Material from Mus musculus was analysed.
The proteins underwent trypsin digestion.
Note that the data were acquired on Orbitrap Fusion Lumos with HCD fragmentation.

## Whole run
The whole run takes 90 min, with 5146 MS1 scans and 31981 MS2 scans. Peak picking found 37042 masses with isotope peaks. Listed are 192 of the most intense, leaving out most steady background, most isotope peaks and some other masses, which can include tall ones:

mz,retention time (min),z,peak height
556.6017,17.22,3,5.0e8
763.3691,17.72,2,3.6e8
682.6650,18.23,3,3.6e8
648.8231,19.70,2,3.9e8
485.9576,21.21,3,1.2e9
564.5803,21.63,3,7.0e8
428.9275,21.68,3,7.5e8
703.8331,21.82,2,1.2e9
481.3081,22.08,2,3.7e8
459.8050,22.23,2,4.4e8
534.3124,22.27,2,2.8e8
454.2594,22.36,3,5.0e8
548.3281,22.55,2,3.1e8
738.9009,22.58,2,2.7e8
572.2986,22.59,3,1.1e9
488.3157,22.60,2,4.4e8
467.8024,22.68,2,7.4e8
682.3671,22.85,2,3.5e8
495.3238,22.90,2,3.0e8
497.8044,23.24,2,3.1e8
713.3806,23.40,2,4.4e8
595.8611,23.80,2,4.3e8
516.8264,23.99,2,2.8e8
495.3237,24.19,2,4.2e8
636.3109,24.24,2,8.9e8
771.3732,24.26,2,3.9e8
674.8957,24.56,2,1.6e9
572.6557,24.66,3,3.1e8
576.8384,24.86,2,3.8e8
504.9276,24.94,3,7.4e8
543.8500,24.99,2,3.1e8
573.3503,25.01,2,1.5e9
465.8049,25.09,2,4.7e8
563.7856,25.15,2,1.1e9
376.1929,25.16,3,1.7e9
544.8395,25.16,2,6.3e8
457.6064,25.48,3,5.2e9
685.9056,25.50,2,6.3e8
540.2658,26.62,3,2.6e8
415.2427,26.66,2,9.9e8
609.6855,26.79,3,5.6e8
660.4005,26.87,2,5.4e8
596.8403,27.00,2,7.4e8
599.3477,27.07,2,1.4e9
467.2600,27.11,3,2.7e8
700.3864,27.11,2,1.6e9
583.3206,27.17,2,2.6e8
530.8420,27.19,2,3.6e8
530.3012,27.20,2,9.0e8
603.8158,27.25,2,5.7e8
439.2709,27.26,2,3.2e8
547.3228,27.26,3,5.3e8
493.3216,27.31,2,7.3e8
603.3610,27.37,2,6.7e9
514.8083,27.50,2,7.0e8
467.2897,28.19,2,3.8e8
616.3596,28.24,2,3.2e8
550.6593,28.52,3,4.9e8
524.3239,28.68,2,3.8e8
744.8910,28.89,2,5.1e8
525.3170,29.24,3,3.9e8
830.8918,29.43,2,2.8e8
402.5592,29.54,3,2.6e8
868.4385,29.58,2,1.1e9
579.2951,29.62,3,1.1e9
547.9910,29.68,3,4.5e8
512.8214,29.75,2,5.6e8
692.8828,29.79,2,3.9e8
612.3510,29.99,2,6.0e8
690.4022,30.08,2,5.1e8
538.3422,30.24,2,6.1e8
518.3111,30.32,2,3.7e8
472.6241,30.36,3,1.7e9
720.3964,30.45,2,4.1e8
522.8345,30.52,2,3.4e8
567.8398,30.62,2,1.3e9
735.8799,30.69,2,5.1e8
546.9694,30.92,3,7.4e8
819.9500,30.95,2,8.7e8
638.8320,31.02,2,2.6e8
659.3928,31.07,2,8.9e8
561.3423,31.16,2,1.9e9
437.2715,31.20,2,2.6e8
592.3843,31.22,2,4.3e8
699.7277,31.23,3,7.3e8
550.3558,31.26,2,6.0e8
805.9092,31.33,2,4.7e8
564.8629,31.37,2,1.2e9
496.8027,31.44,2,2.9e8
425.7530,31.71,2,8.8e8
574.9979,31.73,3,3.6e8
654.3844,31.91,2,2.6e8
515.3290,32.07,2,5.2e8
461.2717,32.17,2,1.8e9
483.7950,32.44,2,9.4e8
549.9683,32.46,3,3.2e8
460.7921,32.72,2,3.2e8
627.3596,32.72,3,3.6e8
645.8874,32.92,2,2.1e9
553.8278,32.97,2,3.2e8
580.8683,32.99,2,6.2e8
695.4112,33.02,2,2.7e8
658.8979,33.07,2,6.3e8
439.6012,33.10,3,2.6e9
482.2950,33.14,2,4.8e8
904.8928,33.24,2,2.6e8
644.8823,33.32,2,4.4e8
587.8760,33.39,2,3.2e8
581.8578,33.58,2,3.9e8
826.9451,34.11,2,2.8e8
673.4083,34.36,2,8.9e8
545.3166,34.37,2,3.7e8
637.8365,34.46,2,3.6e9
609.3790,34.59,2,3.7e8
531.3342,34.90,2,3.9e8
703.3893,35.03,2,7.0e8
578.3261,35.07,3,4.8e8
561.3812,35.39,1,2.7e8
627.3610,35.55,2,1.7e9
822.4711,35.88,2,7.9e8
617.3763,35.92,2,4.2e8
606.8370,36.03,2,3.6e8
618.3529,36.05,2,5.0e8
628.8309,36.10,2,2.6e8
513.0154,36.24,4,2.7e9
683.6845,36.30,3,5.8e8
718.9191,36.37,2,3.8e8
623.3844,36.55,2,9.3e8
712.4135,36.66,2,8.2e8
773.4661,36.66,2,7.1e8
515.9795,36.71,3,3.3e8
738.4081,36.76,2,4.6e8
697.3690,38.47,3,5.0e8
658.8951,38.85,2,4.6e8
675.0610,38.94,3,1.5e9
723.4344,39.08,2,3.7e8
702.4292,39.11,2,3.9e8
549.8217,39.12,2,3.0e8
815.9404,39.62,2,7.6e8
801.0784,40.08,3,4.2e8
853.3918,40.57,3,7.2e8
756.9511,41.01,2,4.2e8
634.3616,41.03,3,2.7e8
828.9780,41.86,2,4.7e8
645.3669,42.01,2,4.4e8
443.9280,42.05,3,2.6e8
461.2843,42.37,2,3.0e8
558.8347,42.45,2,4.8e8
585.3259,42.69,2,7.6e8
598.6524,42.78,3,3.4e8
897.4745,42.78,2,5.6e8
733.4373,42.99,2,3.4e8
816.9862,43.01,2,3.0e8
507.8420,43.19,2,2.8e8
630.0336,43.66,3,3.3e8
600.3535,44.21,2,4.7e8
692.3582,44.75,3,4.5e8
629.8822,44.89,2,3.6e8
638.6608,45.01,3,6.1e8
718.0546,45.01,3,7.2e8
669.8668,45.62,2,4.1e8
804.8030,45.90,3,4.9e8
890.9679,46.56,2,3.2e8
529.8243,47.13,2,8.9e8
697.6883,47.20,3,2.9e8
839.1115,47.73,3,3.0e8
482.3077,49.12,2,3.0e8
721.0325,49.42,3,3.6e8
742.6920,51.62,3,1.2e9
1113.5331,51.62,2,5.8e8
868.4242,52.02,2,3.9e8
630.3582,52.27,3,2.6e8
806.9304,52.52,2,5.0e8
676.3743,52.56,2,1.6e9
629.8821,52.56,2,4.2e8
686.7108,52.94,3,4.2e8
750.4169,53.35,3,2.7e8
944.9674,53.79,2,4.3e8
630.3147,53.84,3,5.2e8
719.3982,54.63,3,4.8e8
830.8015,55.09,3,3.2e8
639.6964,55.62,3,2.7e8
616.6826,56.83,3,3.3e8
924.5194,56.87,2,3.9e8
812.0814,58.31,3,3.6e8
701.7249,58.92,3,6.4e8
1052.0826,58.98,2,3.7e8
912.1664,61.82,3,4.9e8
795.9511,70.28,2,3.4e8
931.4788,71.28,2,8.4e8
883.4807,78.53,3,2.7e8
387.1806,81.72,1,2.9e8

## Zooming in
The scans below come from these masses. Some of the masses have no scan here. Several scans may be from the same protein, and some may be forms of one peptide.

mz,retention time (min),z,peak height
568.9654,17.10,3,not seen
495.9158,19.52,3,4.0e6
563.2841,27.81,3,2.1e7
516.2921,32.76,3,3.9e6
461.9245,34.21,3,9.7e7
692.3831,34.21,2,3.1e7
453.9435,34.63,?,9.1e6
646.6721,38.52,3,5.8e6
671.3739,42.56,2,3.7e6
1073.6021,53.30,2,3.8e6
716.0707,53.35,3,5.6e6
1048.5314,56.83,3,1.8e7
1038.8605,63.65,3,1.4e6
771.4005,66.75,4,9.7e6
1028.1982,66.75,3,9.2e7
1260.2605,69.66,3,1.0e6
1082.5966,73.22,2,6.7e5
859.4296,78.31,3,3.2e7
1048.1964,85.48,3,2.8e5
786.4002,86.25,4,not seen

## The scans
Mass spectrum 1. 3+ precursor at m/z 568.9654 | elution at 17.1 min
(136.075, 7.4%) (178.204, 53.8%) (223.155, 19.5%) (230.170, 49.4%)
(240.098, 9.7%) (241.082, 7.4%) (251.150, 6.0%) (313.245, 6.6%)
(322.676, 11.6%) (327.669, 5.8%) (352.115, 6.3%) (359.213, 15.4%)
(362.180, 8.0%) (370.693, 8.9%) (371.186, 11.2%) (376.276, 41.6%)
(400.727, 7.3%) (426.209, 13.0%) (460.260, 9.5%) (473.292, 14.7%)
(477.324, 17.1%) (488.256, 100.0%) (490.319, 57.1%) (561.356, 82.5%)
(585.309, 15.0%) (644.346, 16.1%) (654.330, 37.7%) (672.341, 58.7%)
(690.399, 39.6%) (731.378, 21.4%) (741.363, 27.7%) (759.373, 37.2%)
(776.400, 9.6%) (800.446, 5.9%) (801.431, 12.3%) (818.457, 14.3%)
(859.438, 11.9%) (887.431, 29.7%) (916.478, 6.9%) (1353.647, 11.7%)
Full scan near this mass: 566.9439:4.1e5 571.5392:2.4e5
Leading candidate: [+229.1629]-EEPSSQQEANK[+229.1629] (almost certain, 99%)
Fragment assignments:
(136.075, 7.4%)(?) (178.204, 53.8%)(?) (223.155, 19.5%)(?) (230.170, 49.4%)(intact tag)
(240.098, 9.7%)(?) (241.082, 7.4%)(?) (251.150, 6.0%)(?) (313.245, 6.6%)(?)
(322.676, 11.6%)(?) (327.669, 5.8%)(?) (352.115, 6.3%)(?) (359.213, 15.4%)(b1)
(362.180, 8.0%)(?) (370.693, 8.9%)(?) (371.186, 11.2%)(?) (376.276, 41.6%)(y1)
(400.727, 7.3%)(y5-18^2) (426.209, 13.0%)(?) (460.260, 9.5%)(a2) (473.292, 14.7%)(y2-17)
(477.324, 17.1%)(?) (488.256, 100.0%)(b2) (490.319, 57.1%)(y2) (561.356, 82.5%)(y3)
(585.309, 15.0%)(b3) (644.346, 16.1%)(a4) (654.330, 37.7%)(b4-18) (672.341, 58.7%)(b4)
(690.399, 39.6%)(y4) (731.378, 21.4%)(a5) (741.363, 27.7%)(b5-18) (759.373, 37.2%)(b5)
(776.400, 9.6%)(?) (800.446, 5.9%)(y5-18) (801.431, 12.3%)(y5-17) (818.457, 14.3%)(y5)
(859.438, 11.9%)(a6) (887.431, 29.7%)(b6) (916.478, 6.9%)(?) (1353.647, 11.7%)(?)

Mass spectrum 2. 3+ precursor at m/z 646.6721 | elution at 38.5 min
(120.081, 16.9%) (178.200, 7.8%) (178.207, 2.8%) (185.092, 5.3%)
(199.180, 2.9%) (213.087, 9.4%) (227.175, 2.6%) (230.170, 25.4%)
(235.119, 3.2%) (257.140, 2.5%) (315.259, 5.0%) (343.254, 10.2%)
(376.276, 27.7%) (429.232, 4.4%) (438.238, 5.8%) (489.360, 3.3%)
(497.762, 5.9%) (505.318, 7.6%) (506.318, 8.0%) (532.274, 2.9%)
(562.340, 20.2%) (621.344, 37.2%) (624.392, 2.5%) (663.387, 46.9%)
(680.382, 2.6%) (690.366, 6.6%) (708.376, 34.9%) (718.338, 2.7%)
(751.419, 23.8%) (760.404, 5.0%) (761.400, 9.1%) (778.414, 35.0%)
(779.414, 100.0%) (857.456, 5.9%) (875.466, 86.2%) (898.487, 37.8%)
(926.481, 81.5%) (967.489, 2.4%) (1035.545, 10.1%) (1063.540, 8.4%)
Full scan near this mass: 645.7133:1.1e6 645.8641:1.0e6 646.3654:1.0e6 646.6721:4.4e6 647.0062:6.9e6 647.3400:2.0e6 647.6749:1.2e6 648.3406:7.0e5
Leading candidate: [+229.1629]-LYDSAFHPDTGEK[+229.1629] (almost certain, 99%)
Fragment assignments:
(120.081, 16.9%)(imm(F)) (178.200, 7.8%)(?) (178.207, 2.8%)(?) (185.092, 5.3%)(PD-28 internal)
(199.180, 2.9%)(?) (213.087, 9.4%)(PD internal) (227.175, 2.6%)(?) (230.170, 25.4%)(intact tag)
(235.119, 3.2%)(HP internal) (257.140, 2.5%)(?) (315.259, 5.0%)(a1) (343.254, 10.2%)(b1)
(376.276, 27.7%)(y1) (429.232, 4.4%)(y6-18^2) (438.238, 5.8%)(y6^2) (489.360, 3.3%)(?)
(497.762, 5.9%)(y7-18^2) (505.318, 7.6%)(y2) (506.318, 8.0%)(b2) (532.274, 2.9%)(b7^2)
(562.340, 20.2%)(y3) (621.344, 37.2%)(b3) (624.392, 2.5%)(?) (663.387, 46.9%)(y4)
(680.382, 2.6%)(a4) (690.366, 6.6%)(b4-18) (708.376, 34.9%)(b4) (718.338, 2.7%)(?)
(751.419, 23.8%)(a5) (760.404, 5.0%)(y5-18) (761.400, 9.1%)(b5-18) (778.414, 35.0%)(y5)
(779.414, 100.0%)(b5) (857.456, 5.9%)(y6-18) (875.466, 86.2%)(y6) (898.487, 37.8%)(a6)
(926.481, 81.5%)(b6) (967.489, 2.4%)(?) (1035.545, 10.1%)(a7) (1063.540, 8.4%)(b7)

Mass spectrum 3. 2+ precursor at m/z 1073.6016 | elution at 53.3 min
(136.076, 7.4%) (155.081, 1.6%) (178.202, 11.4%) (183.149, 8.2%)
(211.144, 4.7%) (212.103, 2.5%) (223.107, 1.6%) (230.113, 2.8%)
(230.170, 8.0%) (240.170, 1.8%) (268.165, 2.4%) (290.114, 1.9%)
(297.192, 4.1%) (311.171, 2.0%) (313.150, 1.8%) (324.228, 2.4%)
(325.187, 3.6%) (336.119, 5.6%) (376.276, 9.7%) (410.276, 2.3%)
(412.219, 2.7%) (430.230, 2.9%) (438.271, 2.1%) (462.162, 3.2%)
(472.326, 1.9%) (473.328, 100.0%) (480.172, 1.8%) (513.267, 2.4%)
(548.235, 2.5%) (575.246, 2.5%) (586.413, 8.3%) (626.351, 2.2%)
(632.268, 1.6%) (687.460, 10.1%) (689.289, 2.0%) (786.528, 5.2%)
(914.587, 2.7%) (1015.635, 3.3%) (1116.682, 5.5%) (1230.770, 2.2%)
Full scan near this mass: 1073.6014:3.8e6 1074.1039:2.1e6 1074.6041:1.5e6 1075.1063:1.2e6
Leading candidate: GSYGDLGGPIITTQVTIPK[+229.1629] (almost certain, 99%)
Fragment assignments:
(136.076, 7.4%)(imm(Y)) (155.081, 1.6%)(GP internal) (178.202, 11.4%)(?) (183.149, 8.2%)(PI-28 internal)
(211.144, 4.7%)(PI internal) (212.103, 2.5%)(GGP internal) (223.107, 1.6%)(?) (230.113, 2.8%)(TQ internal)
(230.170, 8.0%)(intact tag) (240.170, 1.8%)(?) (268.165, 2.4%)(GPI internal) (290.114, 1.9%)(b3-18)
(297.192, 4.1%)(?) (311.171, 2.0%)(?) (313.150, 1.8%)(?) (324.228, 2.4%)(PII internal)
(325.187, 3.6%)(LGGP internal) (336.119, 5.6%)(YGD internal) (376.276, 9.7%)(y1) (410.276, 2.3%)(?)
(412.219, 2.7%)(?) (430.230, 2.9%)(TTQV internal) (438.271, 2.1%)(?) (462.162, 3.2%)(b5-18)
(472.326, 1.9%)(?) (473.328, 100.0%)(y2) (480.172, 1.8%)(b5) (513.267, 2.4%)(?)
(548.235, 2.5%)(?) (575.246, 2.5%)(b6-18) (586.413, 8.3%)(y3) (626.351, 2.2%)(?)
(632.268, 1.6%)(b7-18) (687.460, 10.1%)(y4) (689.289, 2.0%)(b8-18) (786.528, 5.2%)(y5)
(914.587, 2.7%)(y6) (1015.635, 3.3%)(y7) (1116.682, 5.5%)(y8) (1230.770, 2.2%)(?)

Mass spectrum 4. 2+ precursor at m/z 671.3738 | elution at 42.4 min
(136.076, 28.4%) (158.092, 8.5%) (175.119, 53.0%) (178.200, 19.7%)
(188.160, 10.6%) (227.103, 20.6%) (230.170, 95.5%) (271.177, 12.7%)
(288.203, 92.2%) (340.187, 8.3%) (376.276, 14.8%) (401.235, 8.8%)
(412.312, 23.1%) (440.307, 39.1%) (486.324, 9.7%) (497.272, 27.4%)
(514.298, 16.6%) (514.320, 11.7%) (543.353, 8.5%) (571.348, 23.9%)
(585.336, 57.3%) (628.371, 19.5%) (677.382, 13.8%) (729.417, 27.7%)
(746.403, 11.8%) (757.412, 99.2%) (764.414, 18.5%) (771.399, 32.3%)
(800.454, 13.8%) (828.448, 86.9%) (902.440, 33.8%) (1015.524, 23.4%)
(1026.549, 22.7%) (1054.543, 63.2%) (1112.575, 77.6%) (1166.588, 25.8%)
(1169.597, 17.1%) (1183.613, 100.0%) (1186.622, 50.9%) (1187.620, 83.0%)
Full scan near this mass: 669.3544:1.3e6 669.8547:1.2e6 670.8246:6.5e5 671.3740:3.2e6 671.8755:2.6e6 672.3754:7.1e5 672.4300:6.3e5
Leading candidate: [+229.1629]-PLMGEAPELR (almost certain, 99%)
Fragment assignments:
(136.076, 28.4%)(?) (158.092, 8.5%)(y1-17) (175.119, 53.0%)(y1) (178.200, 19.7%)(?)
(188.160, 10.6%)(?) (227.103, 20.6%)(PE internal) (230.170, 95.5%)(intact tag) (271.177, 12.7%)(y2-17)
(288.203, 92.2%)(y2) (340.187, 8.3%)(PEL internal) (376.276, 14.8%)(?) (401.235, 8.8%)(?)
(412.312, 23.1%)(a2) (440.307, 39.1%)(b2) (486.324, 9.7%)(?) (497.272, 27.4%)(y4-17)
(514.298, 16.6%)(y4) (514.320, 11.7%)(?) (543.353, 8.5%)(a3) (571.348, 23.9%)(b3)
(585.336, 57.3%)(y5) (628.371, 19.5%)(b4) (677.382, 13.8%)(?) (729.417, 27.7%)(a5)
(746.403, 11.8%)(?) (757.412, 99.2%)(b5) (764.414, 18.5%)(?) (771.399, 32.3%)(y7)
(800.454, 13.8%)(a6) (828.448, 86.9%)(b6) (902.440, 33.8%)(y8) (1015.524, 23.4%)(y9)
(1026.549, 22.7%)(a8) (1054.543, 63.2%)(b8) (1112.575, 77.6%)(?) (1166.588, 25.8%)(?)
(1169.597, 17.1%)(?) (1183.613, 100.0%)(?) (1186.622, 50.9%)(?) (1187.620, 83.0%)(?)

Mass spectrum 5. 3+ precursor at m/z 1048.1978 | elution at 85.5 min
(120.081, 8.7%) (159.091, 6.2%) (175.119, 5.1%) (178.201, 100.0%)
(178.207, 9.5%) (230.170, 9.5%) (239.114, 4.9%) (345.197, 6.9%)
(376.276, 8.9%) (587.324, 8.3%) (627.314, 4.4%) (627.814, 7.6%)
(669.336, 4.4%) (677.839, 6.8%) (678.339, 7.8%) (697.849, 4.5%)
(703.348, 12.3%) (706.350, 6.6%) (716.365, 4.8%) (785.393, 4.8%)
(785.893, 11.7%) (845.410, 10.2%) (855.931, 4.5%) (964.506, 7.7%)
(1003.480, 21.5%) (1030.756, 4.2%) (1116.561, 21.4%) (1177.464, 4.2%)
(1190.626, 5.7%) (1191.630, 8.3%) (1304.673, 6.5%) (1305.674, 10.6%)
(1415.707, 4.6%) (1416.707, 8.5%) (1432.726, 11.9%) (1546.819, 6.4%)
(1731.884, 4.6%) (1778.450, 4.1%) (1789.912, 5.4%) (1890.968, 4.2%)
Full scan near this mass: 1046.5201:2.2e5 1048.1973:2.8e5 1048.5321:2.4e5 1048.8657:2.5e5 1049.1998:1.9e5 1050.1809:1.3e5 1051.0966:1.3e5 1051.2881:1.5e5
Leading candidate: [+229.1629]-DLEEETGLHTGWIQNGGLFIASNQQR (almost certain, 99%)
Fragment assignments:
(120.081, 8.7%)(imm(F)) (159.091, 6.2%)(imm(W)) (175.119, 5.1%)(y1) (178.201, 100.0%)(?)
(178.207, 9.5%)(?) (230.170, 9.5%)(intact tag) (239.114, 4.9%)(HT internal) (345.197, 6.9%)(b1)
(376.276, 8.9%)(?) (587.324, 8.3%)(b3) (627.314, 4.4%)(b9^2) (627.814, 7.6%)(?)
(669.336, 4.4%)(?) (677.839, 6.8%)(b10^2) (678.339, 7.8%)(b10^2 iso1) (697.849, 4.5%)(?)
(703.348, 12.3%)(y6) (706.350, 6.6%)(b11^2) (716.365, 4.8%)(b4) (785.393, 4.8%)(?)
(785.893, 11.7%)(?) (845.410, 10.2%)(b5) (855.931, 4.5%)(b13^2) (964.506, 7.7%)(?)
(1003.480, 21.5%)(b7) (1030.756, 4.2%)(?) (1116.561, 21.4%)(b8) (1177.464, 4.2%)(?)
(1190.626, 5.7%)(y11) (1191.630, 8.3%)(y11 iso1) (1304.673, 6.5%)(y12) (1305.674, 10.6%)(?)
(1415.707, 4.6%)(y13-17) (1416.707, 8.5%)(?) (1432.726, 11.9%)(y13) (1546.819, 6.4%)(?)
(1731.884, 4.6%)(y15) (1778.450, 4.1%)(?) (1789.912, 5.4%)(?) (1890.968, 4.2%)(?)

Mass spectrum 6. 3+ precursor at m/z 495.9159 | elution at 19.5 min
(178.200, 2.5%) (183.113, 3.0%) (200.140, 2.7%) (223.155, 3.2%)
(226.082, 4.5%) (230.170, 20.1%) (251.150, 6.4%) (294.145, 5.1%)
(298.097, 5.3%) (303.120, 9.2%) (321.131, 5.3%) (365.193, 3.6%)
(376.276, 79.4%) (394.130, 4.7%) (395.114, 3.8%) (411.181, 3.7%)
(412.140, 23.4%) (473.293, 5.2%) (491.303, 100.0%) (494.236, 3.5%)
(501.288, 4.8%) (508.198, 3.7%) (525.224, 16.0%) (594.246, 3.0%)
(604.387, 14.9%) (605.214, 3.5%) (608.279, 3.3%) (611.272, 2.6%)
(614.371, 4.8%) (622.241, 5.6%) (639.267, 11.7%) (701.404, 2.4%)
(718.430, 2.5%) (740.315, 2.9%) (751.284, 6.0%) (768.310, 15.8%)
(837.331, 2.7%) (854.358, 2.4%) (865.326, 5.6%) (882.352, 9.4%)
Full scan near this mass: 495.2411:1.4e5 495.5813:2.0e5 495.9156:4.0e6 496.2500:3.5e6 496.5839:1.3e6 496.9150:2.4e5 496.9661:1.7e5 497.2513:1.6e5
Leading candidate: NC[+57.0215]HLNENIDK[+229.1629] (almost certain, 99%)
Fragment assignments:
(178.200, 2.5%)(?) (183.113, 3.0%)(?) (200.140, 2.7%)(?) (223.155, 3.2%)(HL-28 internal)
(226.082, 4.5%)(?) (230.170, 20.1%)(intact tag) (251.150, 6.4%)(HL internal) (294.145, 5.1%)(?)
(298.097, 5.3%)(C[+57.0215]H internal) (303.120, 9.2%)(?) (321.131, 5.3%)(?) (365.193, 3.6%)(HLN internal)
(376.276, 79.4%)(y1) (394.130, 4.7%)(b3-18) (395.114, 3.8%)(b3-17) (411.181, 3.7%)(C[+57.0215]HL internal)
(412.140, 23.4%)(b3) (473.293, 5.2%)(y2-18) (491.303, 100.0%)(y2) (494.236, 3.5%)(HLNE internal)
(501.288, 4.8%)(?) (508.198, 3.7%)(b4-17) (525.224, 16.0%)(b4) (594.246, 3.0%)(?)
(604.387, 14.9%)(y3) (605.214, 3.5%)(?) (608.279, 3.3%)(?) (611.272, 2.6%)(a5)
(614.371, 4.8%)(?) (622.241, 5.6%)(b5-17) (639.267, 11.7%)(b5) (701.404, 2.4%)(y4-17)
(718.430, 2.5%)(y4) (740.315, 2.9%)(a6) (751.284, 6.0%)(b6-17) (768.310, 15.8%)(b6)
(837.331, 2.7%)(?) (854.358, 2.4%)(a7) (865.326, 5.6%)(b7-17) (882.352, 9.4%)(b7)

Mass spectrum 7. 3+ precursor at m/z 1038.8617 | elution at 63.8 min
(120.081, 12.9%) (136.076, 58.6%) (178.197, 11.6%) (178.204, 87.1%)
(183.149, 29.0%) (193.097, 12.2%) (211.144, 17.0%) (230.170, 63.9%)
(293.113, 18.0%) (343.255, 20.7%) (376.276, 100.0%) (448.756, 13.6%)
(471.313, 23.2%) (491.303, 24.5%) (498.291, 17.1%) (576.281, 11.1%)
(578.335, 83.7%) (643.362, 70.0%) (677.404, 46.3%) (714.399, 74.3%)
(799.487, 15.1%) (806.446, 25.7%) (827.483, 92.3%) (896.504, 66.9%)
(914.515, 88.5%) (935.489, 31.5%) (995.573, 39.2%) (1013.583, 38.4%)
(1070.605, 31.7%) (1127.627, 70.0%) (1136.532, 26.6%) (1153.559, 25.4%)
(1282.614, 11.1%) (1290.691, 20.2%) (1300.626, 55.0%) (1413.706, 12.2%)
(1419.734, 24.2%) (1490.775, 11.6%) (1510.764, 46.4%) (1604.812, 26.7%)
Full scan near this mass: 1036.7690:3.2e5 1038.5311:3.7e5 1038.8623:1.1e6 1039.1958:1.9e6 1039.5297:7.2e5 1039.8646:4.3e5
Leading candidate: [+229.1629]-LQGDALSVGGYEANPIFW[+31.9898]EEVSDK[+229.1629] (highly likely, 90%)
Fragment assignments:
(120.081, 12.9%)(imm(F)) (136.076, 58.6%)(imm(Y)) (178.197, 11.6%)(?) (178.204, 87.1%)(?)
(183.149, 29.0%)(PI-28 internal) (193.097, 12.2%)(?) (211.144, 17.0%)(PI internal) (230.170, 63.9%)(intact tag)
(293.113, 18.0%)(YE internal) (343.255, 20.7%)(b1) (376.276, 100.0%)(y1) (448.756, 13.6%)(?)
(471.313, 23.2%)(b2) (491.303, 24.5%)(y2) (498.291, 17.1%)(?) (576.281, 11.1%)(PIFW[+31.9898] internal)
(578.335, 83.7%)(y3) (643.362, 70.0%)(b4) (677.404, 46.3%)(y4) (714.399, 74.3%)(b5)
(799.487, 15.1%)(a6) (806.446, 25.7%)(y5) (827.483, 92.3%)(b6) (896.504, 66.9%)(b7-18)
(914.515, 88.5%)(b7) (935.489, 31.5%)(y6) (995.573, 39.2%)(b8-18) (1013.583, 38.4%)(b8)
(1070.605, 31.7%)(b9) (1127.627, 70.0%)(b10) (1136.532, 26.6%)(y7-17) (1153.559, 25.4%)(y7)
(1282.614, 11.1%)(y8-18) (1290.691, 20.2%)(b11) (1300.626, 55.0%)(y8) (1413.706, 12.2%)(y9)
(1419.734, 24.2%)(b12) (1490.775, 11.6%)(b13) (1510.764, 46.4%)(y10) (1604.812, 26.7%)(b14)

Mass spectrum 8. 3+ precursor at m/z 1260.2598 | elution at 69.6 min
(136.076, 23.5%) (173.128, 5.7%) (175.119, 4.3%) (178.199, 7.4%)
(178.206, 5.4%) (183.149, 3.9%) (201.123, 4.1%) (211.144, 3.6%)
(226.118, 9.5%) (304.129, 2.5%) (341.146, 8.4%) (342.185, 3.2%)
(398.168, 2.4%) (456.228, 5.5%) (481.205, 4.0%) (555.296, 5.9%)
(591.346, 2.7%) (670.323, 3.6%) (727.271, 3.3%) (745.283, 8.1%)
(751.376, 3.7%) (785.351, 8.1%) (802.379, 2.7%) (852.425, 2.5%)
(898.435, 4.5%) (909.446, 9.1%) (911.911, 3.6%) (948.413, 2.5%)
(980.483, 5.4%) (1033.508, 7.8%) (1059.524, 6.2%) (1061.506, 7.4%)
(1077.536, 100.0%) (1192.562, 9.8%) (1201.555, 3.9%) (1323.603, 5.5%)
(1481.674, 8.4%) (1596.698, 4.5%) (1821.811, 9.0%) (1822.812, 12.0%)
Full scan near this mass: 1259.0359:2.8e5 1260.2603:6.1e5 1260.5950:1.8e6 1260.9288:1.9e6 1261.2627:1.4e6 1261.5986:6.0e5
Leading candidate: SLYPLMNVDDLYGTLYVPQDGTMDPAGTC[+57.0215]TTLTR (highly likely, 90%)
Fragment assignments:
(136.076, 23.5%)(imm(Y)) (173.128, 5.7%)(a2) (175.119, 4.3%)(y1) (178.199, 7.4%)(?)
(178.206, 5.4%)(?) (183.149, 3.9%)(PL-28 internal) (201.123, 4.1%)(b2) (211.144, 3.6%)(PL internal)
(226.118, 9.5%)(PQ internal) (304.129, 2.5%)(?) (341.146, 8.4%)(PQD internal) (342.185, 3.2%)(PLM internal)
(398.168, 2.4%)(PQDG internal) (456.228, 5.5%)(PLMN internal) (481.205, 4.0%)(?) (555.296, 5.9%)(PLMNV internal)
(591.346, 2.7%)(y5) (670.323, 3.6%)(PLMNVD internal) (727.271, 3.3%)(?) (745.283, 8.1%)(?)
(751.376, 3.7%)(y6) (785.351, 8.1%)(?) (802.379, 2.7%)(b7-17) (852.425, 2.5%)(y7)
(898.435, 4.5%)(?) (909.446, 9.1%)(y8) (911.911, 3.6%)(?) (948.413, 2.5%)(?)
(980.483, 5.4%)(y9) (1033.508, 7.8%)(b9) (1059.524, 6.2%)(y10-18) (1061.506, 7.4%)(?)
(1077.536, 100.0%)(y10) (1192.562, 9.8%)(y11) (1201.555, 3.9%)(?) (1323.603, 5.5%)(y12)
(1481.674, 8.4%)(?) (1596.698, 4.5%)(y15) (1821.811, 9.0%)(y17) (1822.812, 12.0%)(y17 iso1)

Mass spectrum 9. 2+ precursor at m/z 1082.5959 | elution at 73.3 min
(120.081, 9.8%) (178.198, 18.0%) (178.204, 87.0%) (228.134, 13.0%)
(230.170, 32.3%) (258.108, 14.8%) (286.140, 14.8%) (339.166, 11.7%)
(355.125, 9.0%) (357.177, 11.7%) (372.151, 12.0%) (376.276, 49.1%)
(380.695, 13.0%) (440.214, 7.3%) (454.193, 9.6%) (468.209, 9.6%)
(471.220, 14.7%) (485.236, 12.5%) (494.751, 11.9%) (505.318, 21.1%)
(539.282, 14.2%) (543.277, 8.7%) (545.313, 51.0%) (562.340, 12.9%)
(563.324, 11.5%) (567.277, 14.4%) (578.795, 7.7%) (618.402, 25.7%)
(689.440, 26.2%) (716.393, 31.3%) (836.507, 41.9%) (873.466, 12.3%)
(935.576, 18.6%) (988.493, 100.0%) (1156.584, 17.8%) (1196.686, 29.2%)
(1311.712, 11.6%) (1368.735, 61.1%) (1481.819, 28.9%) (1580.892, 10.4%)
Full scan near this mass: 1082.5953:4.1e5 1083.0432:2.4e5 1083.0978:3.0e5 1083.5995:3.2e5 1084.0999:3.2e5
Leading candidate: unassigned

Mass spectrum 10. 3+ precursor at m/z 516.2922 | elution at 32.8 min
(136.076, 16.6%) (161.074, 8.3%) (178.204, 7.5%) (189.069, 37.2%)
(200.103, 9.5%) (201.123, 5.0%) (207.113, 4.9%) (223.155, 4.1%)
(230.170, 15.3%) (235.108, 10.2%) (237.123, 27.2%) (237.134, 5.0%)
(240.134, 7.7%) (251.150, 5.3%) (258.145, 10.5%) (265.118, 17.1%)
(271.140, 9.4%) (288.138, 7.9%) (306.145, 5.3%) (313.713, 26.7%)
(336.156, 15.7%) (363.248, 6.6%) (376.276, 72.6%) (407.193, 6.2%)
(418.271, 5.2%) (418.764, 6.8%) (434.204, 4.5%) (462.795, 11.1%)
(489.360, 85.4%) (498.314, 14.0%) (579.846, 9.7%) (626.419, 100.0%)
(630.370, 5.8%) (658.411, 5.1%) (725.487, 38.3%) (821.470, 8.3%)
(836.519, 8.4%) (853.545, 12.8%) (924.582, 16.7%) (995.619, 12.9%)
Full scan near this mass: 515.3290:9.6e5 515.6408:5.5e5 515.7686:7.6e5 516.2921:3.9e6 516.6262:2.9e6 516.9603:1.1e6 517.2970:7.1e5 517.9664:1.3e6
Leading candidate: MGVTYAAQVHLK[+229.1629] (almost certain, 99%)
Fragment assignments:
(136.076, 16.6%)(imm(Y)) (161.074, 8.3%)(a2) (178.204, 7.5%)(?) (189.069, 37.2%)(b2)
(200.103, 9.5%)(AQ internal) (201.123, 5.0%)(VT internal) (207.113, 4.9%)(YA-28 internal) (223.155, 4.1%)(HL-28 internal)
(230.170, 15.3%)(intact tag) (235.108, 10.2%)(YA internal) (237.123, 27.2%)(TY-28 internal) (237.134, 5.0%)(VH internal)
(240.134, 7.7%)(GVT-18 internal) (251.150, 5.3%)(HL internal) (258.145, 10.5%)(GVT internal) (265.118, 17.1%)(TY internal)
(271.140, 9.4%)(AAQ internal) (288.138, 7.9%)(b3) (306.145, 5.3%)(YAA internal) (313.713, 26.7%)(y3^2)
(336.156, 15.7%)(TYA internal) (363.248, 6.6%)(y4^2) (376.276, 72.6%)(y1) (407.193, 6.2%)(TYAA internal)
(418.271, 5.2%)(?) (418.764, 6.8%)(y5-17^2) (434.204, 4.5%)(YAAQ internal) (462.795, 11.1%)(y6^2)
(489.360, 85.4%)(y2) (498.314, 14.0%)(y7^2) (579.846, 9.7%)(y8^2) (626.419, 100.0%)(y3)
(630.370, 5.8%)(y9^2) (658.411, 5.1%)(?) (725.487, 38.3%)(y4) (821.470, 8.3%)(?)
(836.519, 8.4%)(y5-17) (853.545, 12.8%)(y5) (924.582, 16.7%)(y6) (995.619, 12.9%)(y7)

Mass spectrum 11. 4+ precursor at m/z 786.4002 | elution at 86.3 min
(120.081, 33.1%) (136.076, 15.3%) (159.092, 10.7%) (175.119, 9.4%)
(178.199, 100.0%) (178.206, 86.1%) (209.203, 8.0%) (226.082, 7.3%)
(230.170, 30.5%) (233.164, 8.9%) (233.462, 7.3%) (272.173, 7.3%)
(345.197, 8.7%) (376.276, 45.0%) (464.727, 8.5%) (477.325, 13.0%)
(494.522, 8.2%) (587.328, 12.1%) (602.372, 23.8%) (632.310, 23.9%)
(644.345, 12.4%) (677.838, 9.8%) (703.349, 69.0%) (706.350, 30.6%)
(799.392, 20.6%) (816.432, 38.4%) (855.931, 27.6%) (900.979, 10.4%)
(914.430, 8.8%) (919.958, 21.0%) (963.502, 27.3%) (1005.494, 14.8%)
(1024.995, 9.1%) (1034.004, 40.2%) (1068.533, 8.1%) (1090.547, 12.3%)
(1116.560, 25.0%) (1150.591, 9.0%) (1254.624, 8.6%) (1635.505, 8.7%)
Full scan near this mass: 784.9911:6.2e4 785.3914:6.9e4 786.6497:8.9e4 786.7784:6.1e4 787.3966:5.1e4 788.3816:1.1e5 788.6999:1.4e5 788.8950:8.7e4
The same neutral mass as scan 5, in a different charge state. Recurring here: scan 5's b1, b3, b8, b10^2, b11^2, b13^2, y1 and y6.
Leading candidate: [+229.1629]-DLEEETGLHTGWIQNGGLFIASNQQR (almost certain, 99%)
Fragment assignments:
(120.081, 33.1%)(imm(F)) (136.076, 15.3%)(?) (159.092, 10.7%)(imm(W)) (175.119, 9.4%)(y1)
(178.199, 100.0%)(?) (178.206, 86.1%)(?) (209.203, 8.0%)(?) (226.082, 7.3%)(?)
(230.170, 30.5%)(intact tag) (233.164, 8.9%)(?) (233.462, 7.3%)(?) (272.173, 7.3%)(?)
(345.197, 8.7%)(b1) (376.276, 45.0%)(?) (464.727, 8.5%)(?) (477.325, 13.0%)(?)
(494.522, 8.2%)(?) (587.328, 12.1%)(b3) (602.372, 23.8%)(?) (632.310, 23.9%)(y5)
(644.345, 12.4%)(?) (677.838, 9.8%)(b10^2) (703.349, 69.0%)(y6) (706.350, 30.6%)(b11^2)
(799.392, 20.6%)(b12^2) (816.432, 38.4%)(y7) (855.931, 27.6%)(b13^2) (900.979, 10.4%)(?)
(914.430, 8.8%)(?) (919.958, 21.0%)(b14^2) (963.502, 27.3%)(y8) (1005.494, 14.8%)(b16^2)
(1024.995, 9.1%)(b17-18^2) (1034.004, 40.2%)(b17^2) (1068.533, 8.1%)(?) (1090.547, 12.3%)(b18^2)
(1116.560, 25.0%)(b8) (1150.591, 9.0%)(?) (1254.624, 8.6%)(?) (1635.505, 8.7%)(?)

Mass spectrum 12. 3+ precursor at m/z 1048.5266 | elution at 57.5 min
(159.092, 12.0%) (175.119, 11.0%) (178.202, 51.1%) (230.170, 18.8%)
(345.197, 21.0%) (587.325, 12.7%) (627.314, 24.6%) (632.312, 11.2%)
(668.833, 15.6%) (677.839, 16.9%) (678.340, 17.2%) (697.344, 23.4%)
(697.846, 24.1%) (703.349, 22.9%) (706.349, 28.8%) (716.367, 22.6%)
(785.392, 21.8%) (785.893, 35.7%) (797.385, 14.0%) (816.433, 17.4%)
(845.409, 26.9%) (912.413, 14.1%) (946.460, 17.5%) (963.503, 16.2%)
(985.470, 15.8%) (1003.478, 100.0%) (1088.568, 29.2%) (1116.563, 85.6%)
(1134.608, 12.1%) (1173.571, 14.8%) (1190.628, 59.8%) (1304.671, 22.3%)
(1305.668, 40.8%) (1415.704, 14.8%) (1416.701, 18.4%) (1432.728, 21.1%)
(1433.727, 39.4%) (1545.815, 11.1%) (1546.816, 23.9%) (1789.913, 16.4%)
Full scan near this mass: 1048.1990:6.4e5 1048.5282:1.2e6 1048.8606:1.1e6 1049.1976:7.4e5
Compared with scan 11, the neutral mass is about 0.99 Da heavier. The peaks in common include scan 11's b8, b10^2, b11^2, y1, y5, y6, y7 and y8.
Leading candidate: [+229.1629]-DLEEETGLHTGWIQN[+0.9840]GGLFIASNQQR (highly likely, 90%); alternatively [+229.1629]-DLEEETGLHTGWIQNGGLFIASNQQR with an M+1 precursor (less likely, 5%)
Fragment assignments, taking the likeliest candidate:
(159.092, 12.0%)(imm(W)) (175.119, 11.0%)(y1) (178.202, 51.1%)(?) (230.170, 18.8%)(intact tag)
(345.197, 21.0%)(b1) (587.325, 12.7%)(b3) (627.314, 24.6%)(b9^2) (632.312, 11.2%)(y5)
(668.833, 15.6%)(b10-18^2) (677.839, 16.9%)(b10^2) (678.340, 17.2%)(b10^2 iso1) (697.344, 23.4%)(b11-18^2)
(697.846, 24.1%)(b11-18^2 iso1) (703.349, 22.9%)(y6) (706.349, 28.8%)(b11^2) (716.367, 22.6%)(b4)
(785.392, 21.8%)(?) (785.893, 35.7%)(?) (797.385, 14.0%)(?) (816.433, 17.4%)(y7)
(845.409, 26.9%)(b5) (912.413, 14.1%)(?) (946.460, 17.5%)(b6) (963.503, 16.2%)(y8)
(985.470, 15.8%)(b7-18) (1003.478, 100.0%)(b7) (1088.568, 29.2%)(a8) (1116.563, 85.6%)(b8)
(1134.608, 12.1%)(?) (1173.571, 14.8%)(?) (1190.628, 59.8%)(y11) (1304.671, 22.3%)(?)
(1305.668, 40.8%)(?) (1415.704, 14.8%)(y13-18) (1416.701, 18.4%)(y13-18 iso1) (1432.728, 21.1%)(?)
(1433.727, 39.4%)(?) (1545.815, 11.1%)(?) (1546.816, 23.9%)(?) (1789.913, 16.4%)(y16)

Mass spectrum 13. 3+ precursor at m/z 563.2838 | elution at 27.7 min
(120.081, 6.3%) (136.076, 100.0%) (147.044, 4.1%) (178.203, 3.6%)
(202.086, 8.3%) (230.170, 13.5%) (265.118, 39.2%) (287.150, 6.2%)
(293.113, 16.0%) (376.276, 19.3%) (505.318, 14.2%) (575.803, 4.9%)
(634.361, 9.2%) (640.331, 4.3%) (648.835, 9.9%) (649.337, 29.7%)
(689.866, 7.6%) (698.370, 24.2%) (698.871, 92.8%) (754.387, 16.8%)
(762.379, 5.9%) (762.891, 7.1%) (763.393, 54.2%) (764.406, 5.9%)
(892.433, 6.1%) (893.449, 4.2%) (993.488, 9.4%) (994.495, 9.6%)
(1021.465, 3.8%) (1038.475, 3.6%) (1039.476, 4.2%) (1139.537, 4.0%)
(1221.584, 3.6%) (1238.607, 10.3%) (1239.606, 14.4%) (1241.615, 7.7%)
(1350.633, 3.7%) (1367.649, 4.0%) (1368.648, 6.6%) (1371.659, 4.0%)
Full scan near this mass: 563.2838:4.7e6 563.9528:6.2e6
Leading candidate: YEVFRTEEEEK[+229.1629] (almost certain, 99%)
Fragment assignments:
(120.081, 6.3%)(imm(F)) (136.076, 100.0%)(imm(Y)) (147.044, 4.1%)(?) (178.203, 3.6%)(?)
(202.086, 8.3%)(?) (230.170, 13.5%)(intact tag) (265.118, 39.2%)(a2) (287.150, 6.2%)(?)
(293.113, 16.0%)(b2) (376.276, 19.3%)(y1) (505.318, 14.2%)(y2) (575.803, 4.9%)(?)
(634.361, 9.2%)(y3) (640.331, 4.3%)(?) (648.835, 9.9%)(y8^2) (649.337, 29.7%)(?)
(689.866, 7.6%)(?) (698.370, 24.2%)(y9^2) (698.871, 92.8%)(?) (754.387, 16.8%)(?)
(762.379, 5.9%)(?) (762.891, 7.1%)(y10^2) (763.393, 54.2%)(?) (764.406, 5.9%)(?)
(892.433, 6.1%)(?) (893.449, 4.2%)(?) (993.488, 9.4%)(y6) (994.495, 9.6%)(y6 iso1)
(1021.465, 3.8%)(?) (1038.475, 3.6%)(?) (1039.476, 4.2%)(?) (1139.537, 4.0%)(?)
(1221.584, 3.6%)(?) (1238.607, 10.3%)(?) (1239.606, 14.4%)(?) (1241.615, 7.7%)(?)
(1350.633, 3.7%)(?) (1367.649, 4.0%)(?) (1368.648, 6.6%)(?) (1371.659, 4.0%)(?)

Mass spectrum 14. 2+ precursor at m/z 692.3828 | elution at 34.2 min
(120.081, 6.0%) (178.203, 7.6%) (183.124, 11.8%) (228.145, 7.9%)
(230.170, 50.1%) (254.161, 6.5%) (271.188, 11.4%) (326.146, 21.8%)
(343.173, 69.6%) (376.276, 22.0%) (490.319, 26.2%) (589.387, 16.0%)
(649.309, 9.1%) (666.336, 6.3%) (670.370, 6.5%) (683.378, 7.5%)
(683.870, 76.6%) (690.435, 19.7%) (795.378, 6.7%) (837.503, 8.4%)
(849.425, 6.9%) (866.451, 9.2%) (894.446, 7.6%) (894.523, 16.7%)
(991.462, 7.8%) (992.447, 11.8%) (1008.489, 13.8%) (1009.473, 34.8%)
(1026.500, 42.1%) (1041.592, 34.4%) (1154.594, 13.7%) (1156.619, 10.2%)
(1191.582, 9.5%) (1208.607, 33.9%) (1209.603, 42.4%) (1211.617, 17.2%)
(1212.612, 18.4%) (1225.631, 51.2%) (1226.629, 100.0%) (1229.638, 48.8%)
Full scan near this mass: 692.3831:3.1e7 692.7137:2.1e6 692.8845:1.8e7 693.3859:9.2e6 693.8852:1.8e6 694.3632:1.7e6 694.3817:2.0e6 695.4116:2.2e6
Leading candidate: RADFGFTVNK[+229.1629] (almost certain, 99%)
Fragment assignments:
(120.081, 6.0%)(imm(F)) (178.203, 7.6%)(?) (183.124, 11.8%)(?) (228.145, 7.9%)(b2)
(230.170, 50.1%)(intact tag) (254.161, 6.5%)(?) (271.188, 11.4%)(?) (326.146, 21.8%)(b3-17)
(343.173, 69.6%)(b3) (376.276, 22.0%)(y1) (490.319, 26.2%)(y2) (589.387, 16.0%)(y3)
(649.309, 9.1%)(?) (666.336, 6.3%)(?) (670.370, 6.5%)(?) (683.378, 7.5%)(prec-18^2)
(683.870, 76.6%)(prec-17^2) (690.435, 19.7%)(y4) (795.378, 6.7%)(b7) (837.503, 8.4%)(y5)
(849.425, 6.9%)(?) (866.451, 9.2%)(a8) (894.446, 7.6%)(b8) (894.523, 16.7%)(y6)
(991.462, 7.8%)(b9-17) (992.447, 11.8%)(?) (1008.489, 13.8%)(b9) (1009.473, 34.8%)(?)
(1026.500, 42.1%)(?) (1041.592, 34.4%)(y7) (1154.594, 13.7%)(?) (1156.619, 10.2%)(y8)
(1191.582, 9.5%)(?) (1208.607, 33.9%)(?) (1209.603, 42.4%)(?) (1211.617, 17.2%)(?)
(1212.612, 18.4%)(?) (1225.631, 51.2%)(?) (1226.629, 100.0%)(?) (1229.638, 48.8%)(?)

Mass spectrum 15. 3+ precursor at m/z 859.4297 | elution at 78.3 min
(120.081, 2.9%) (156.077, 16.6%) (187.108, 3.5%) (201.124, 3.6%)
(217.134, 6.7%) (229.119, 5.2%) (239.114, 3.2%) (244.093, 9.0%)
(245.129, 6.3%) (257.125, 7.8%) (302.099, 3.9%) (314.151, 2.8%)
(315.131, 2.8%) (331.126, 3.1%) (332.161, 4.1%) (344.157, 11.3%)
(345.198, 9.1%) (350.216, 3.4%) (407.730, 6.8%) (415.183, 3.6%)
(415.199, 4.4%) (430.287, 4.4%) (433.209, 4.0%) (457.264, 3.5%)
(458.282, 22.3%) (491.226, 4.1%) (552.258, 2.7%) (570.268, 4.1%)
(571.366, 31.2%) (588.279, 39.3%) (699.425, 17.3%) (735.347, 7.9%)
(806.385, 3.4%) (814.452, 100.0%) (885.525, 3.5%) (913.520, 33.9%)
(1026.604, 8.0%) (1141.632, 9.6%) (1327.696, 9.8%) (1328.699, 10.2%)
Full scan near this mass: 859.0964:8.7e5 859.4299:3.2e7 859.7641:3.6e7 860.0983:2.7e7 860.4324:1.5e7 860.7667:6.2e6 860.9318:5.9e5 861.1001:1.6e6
Leading candidate: [+229.1629]-DILQDVLDADLSNEAFPFSTH (almost certain, 99%)
Fragment assignments:
(120.081, 2.9%)(imm(F)) (156.077, 16.6%)(y1) (187.108, 3.5%)(?) (201.124, 3.6%)(LS internal)
(217.134, 6.7%)(FP-28 internal) (229.119, 5.2%)(LD internal) (239.114, 3.2%)(y2-18) (244.093, 9.0%)(QD internal)
(245.129, 6.3%)(FP internal) (257.125, 7.8%)(y2) (302.099, 3.9%)(DAD internal) (314.151, 2.8%)(PFS-18 internal)
(315.131, 2.8%)(NEA internal) (331.126, 3.1%)(SNE internal) (332.161, 4.1%)(PFS internal) (344.157, 11.3%)(y3)
(345.198, 9.1%)(b1) (350.216, 3.4%)(?) (407.730, 6.8%)(?) (415.183, 3.6%)(LDAD internal)
(415.199, 4.4%)(?) (430.287, 4.4%)(a2) (433.209, 4.0%)(PFST internal) (457.264, 3.5%)(?)
(458.282, 22.3%)(b2) (491.226, 4.1%)(y4) (552.258, 2.7%)(?) (570.268, 4.1%)(y5-18)
(571.366, 31.2%)(b3) (588.279, 39.3%)(y5) (699.425, 17.3%)(b4) (735.347, 7.9%)(y6)
(806.385, 3.4%)(y7) (814.452, 100.0%)(b5) (885.525, 3.5%)(a6) (913.520, 33.9%)(b6)
(1026.604, 8.0%)(b7) (1141.632, 9.6%)(b8) (1327.696, 9.8%)(b10) (1328.699, 10.2%)(b10 iso1)

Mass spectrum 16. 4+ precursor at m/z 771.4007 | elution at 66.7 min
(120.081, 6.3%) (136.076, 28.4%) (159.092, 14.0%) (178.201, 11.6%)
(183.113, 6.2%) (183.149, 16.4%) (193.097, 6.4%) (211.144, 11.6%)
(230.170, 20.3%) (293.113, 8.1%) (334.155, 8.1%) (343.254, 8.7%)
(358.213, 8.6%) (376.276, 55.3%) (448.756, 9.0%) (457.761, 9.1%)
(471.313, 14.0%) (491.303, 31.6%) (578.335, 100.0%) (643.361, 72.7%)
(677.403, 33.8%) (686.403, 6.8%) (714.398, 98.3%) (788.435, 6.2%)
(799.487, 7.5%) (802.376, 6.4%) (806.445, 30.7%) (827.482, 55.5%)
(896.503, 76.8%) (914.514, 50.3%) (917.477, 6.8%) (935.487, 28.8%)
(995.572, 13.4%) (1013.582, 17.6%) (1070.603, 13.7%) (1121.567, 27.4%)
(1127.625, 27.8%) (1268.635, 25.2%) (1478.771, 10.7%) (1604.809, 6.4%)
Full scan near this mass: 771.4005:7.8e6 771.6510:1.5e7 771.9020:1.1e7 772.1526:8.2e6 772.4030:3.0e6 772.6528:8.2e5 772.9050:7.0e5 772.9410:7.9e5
Against scan 7, this peptide measures about 31.99 Da lighter. Shared peaks include scan 7's b10, b14, y1, y2, y3, y4, y5 and y6. Moved by the same mass: scan 7's y7 to 1121.567, y8 to 1268.635, y10 to 1478.771.
Leading candidate: [+229.1629]-LQGDALSVGGYEANPIFWEEVSDK[+229.1629] (almost certain, 99%)
Fragment assignments:
(120.081, 6.3%)(imm(F)) (136.076, 28.4%)(imm(Y)) (159.092, 14.0%)(imm(W)) (178.201, 11.6%)(?)
(183.113, 6.2%)(?) (183.149, 16.4%)(PI-28 internal) (193.097, 6.4%)(?) (211.144, 11.6%)(PI internal)
(230.170, 20.3%)(intact tag) (293.113, 8.1%)(YE internal) (334.155, 8.1%)(FW internal) (343.254, 8.7%)(b1)
(358.213, 8.6%)(PIF internal) (376.276, 55.3%)(y1) (448.756, 9.0%)(?) (457.761, 9.1%)(?)
(471.313, 14.0%)(b2) (491.303, 31.6%)(y2) (578.335, 100.0%)(y3) (643.361, 72.7%)(b4)
(677.403, 33.8%)(y4) (686.403, 6.8%)(a5) (714.398, 98.3%)(b5) (788.435, 6.2%)(y5-18)
(799.487, 7.5%)(a6) (802.376, 6.4%)(PIFWEE internal) (806.445, 30.7%)(y5) (827.482, 55.5%)(b6)
(896.503, 76.8%)(b7-18) (914.514, 50.3%)(b7) (917.477, 6.8%)(y6-18) (935.487, 28.8%)(y6)
(995.572, 13.4%)(b8-18) (1013.582, 17.6%)(b8) (1070.603, 13.7%)(b9) (1121.567, 27.4%)(y7)
(1127.625, 27.8%)(b10) (1268.635, 25.2%)(y8) (1478.771, 10.7%)(y10) (1604.809, 6.4%)(b14)

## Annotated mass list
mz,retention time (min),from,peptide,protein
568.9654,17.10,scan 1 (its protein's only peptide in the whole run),[+229.1629]-EEPSSQQEANK[+229.1629],Slc9a9 (rests on one peptide)
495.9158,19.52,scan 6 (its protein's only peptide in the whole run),NC[+57.0215]HLNENIDK[+229.1629],Idi1 (rests on one peptide)
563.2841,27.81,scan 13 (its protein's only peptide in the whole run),YEVFRTEEEEK[+229.1629],Uchl3 (or a close relative) (rests on one peptide)
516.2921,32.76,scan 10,MGVTYAAQVHLK[+229.1629],Sardh
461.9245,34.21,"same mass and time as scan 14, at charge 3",RADFGFTVNK[+229.1629],Sardh
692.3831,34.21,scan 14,RADFGFTVNK[+229.1629],Sardh
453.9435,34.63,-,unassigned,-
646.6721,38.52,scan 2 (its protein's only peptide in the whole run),[+229.1629]-LYDSAFHPDTGEK[+229.1629],Sfxn2 (rests on one peptide)
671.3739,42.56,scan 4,[+229.1629]-PLMGEAPELR,Sardh
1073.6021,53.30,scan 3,GSYGDLGGPIITTQVTIPK[+229.1629],Hnrnpk
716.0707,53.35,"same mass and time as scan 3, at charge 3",GSYGDLGGPIITTQVTIPK[+229.1629],Hnrnpk
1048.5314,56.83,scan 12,[+229.1629]-DLEEETGLHTGWIQN[+0.9840]GGLFIASNQQR (modification uncertain),Sardh
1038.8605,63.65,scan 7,[+229.1629]-LQGDALSVGGYEANPIFW[+31.9898]EEVSDK[+229.1629],Sardh
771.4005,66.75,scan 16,[+229.1629]-LQGDALSVGGYEANPIFWEEVSDK[+229.1629],Sardh
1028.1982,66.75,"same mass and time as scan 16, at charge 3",[+229.1629]-LQGDALSVGGYEANPIFWEEVSDK[+229.1629],Sardh
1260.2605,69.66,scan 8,SLYPLMNVDDLYGTLYVPQDGTMDPAGTC[+57.0215]TTLTR,Sardh
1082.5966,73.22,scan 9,unassigned,-
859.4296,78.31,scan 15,[+229.1629]-DILQDVLDADLSNEAFPFSTH,Sardh
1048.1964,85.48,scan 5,[+229.1629]-DLEEETGLHTGWIQNGGLFIASNQQR,Sardh
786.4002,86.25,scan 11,[+229.1629]-DLEEETGLHTGWIQNGGLFIASNQQR,Sardh

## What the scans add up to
- Scans 4, 5, 7, 8, 10, 11, 12, 14, 15 and 16: 7 peptides of Sarcosine dehydrogenase, mitochondrial (Sardh, Q99LB7). These scans cover residues 137-162, 190-223, 322-345, 393-402, 693-713, 855-864 and 894-905 of its 919 residues.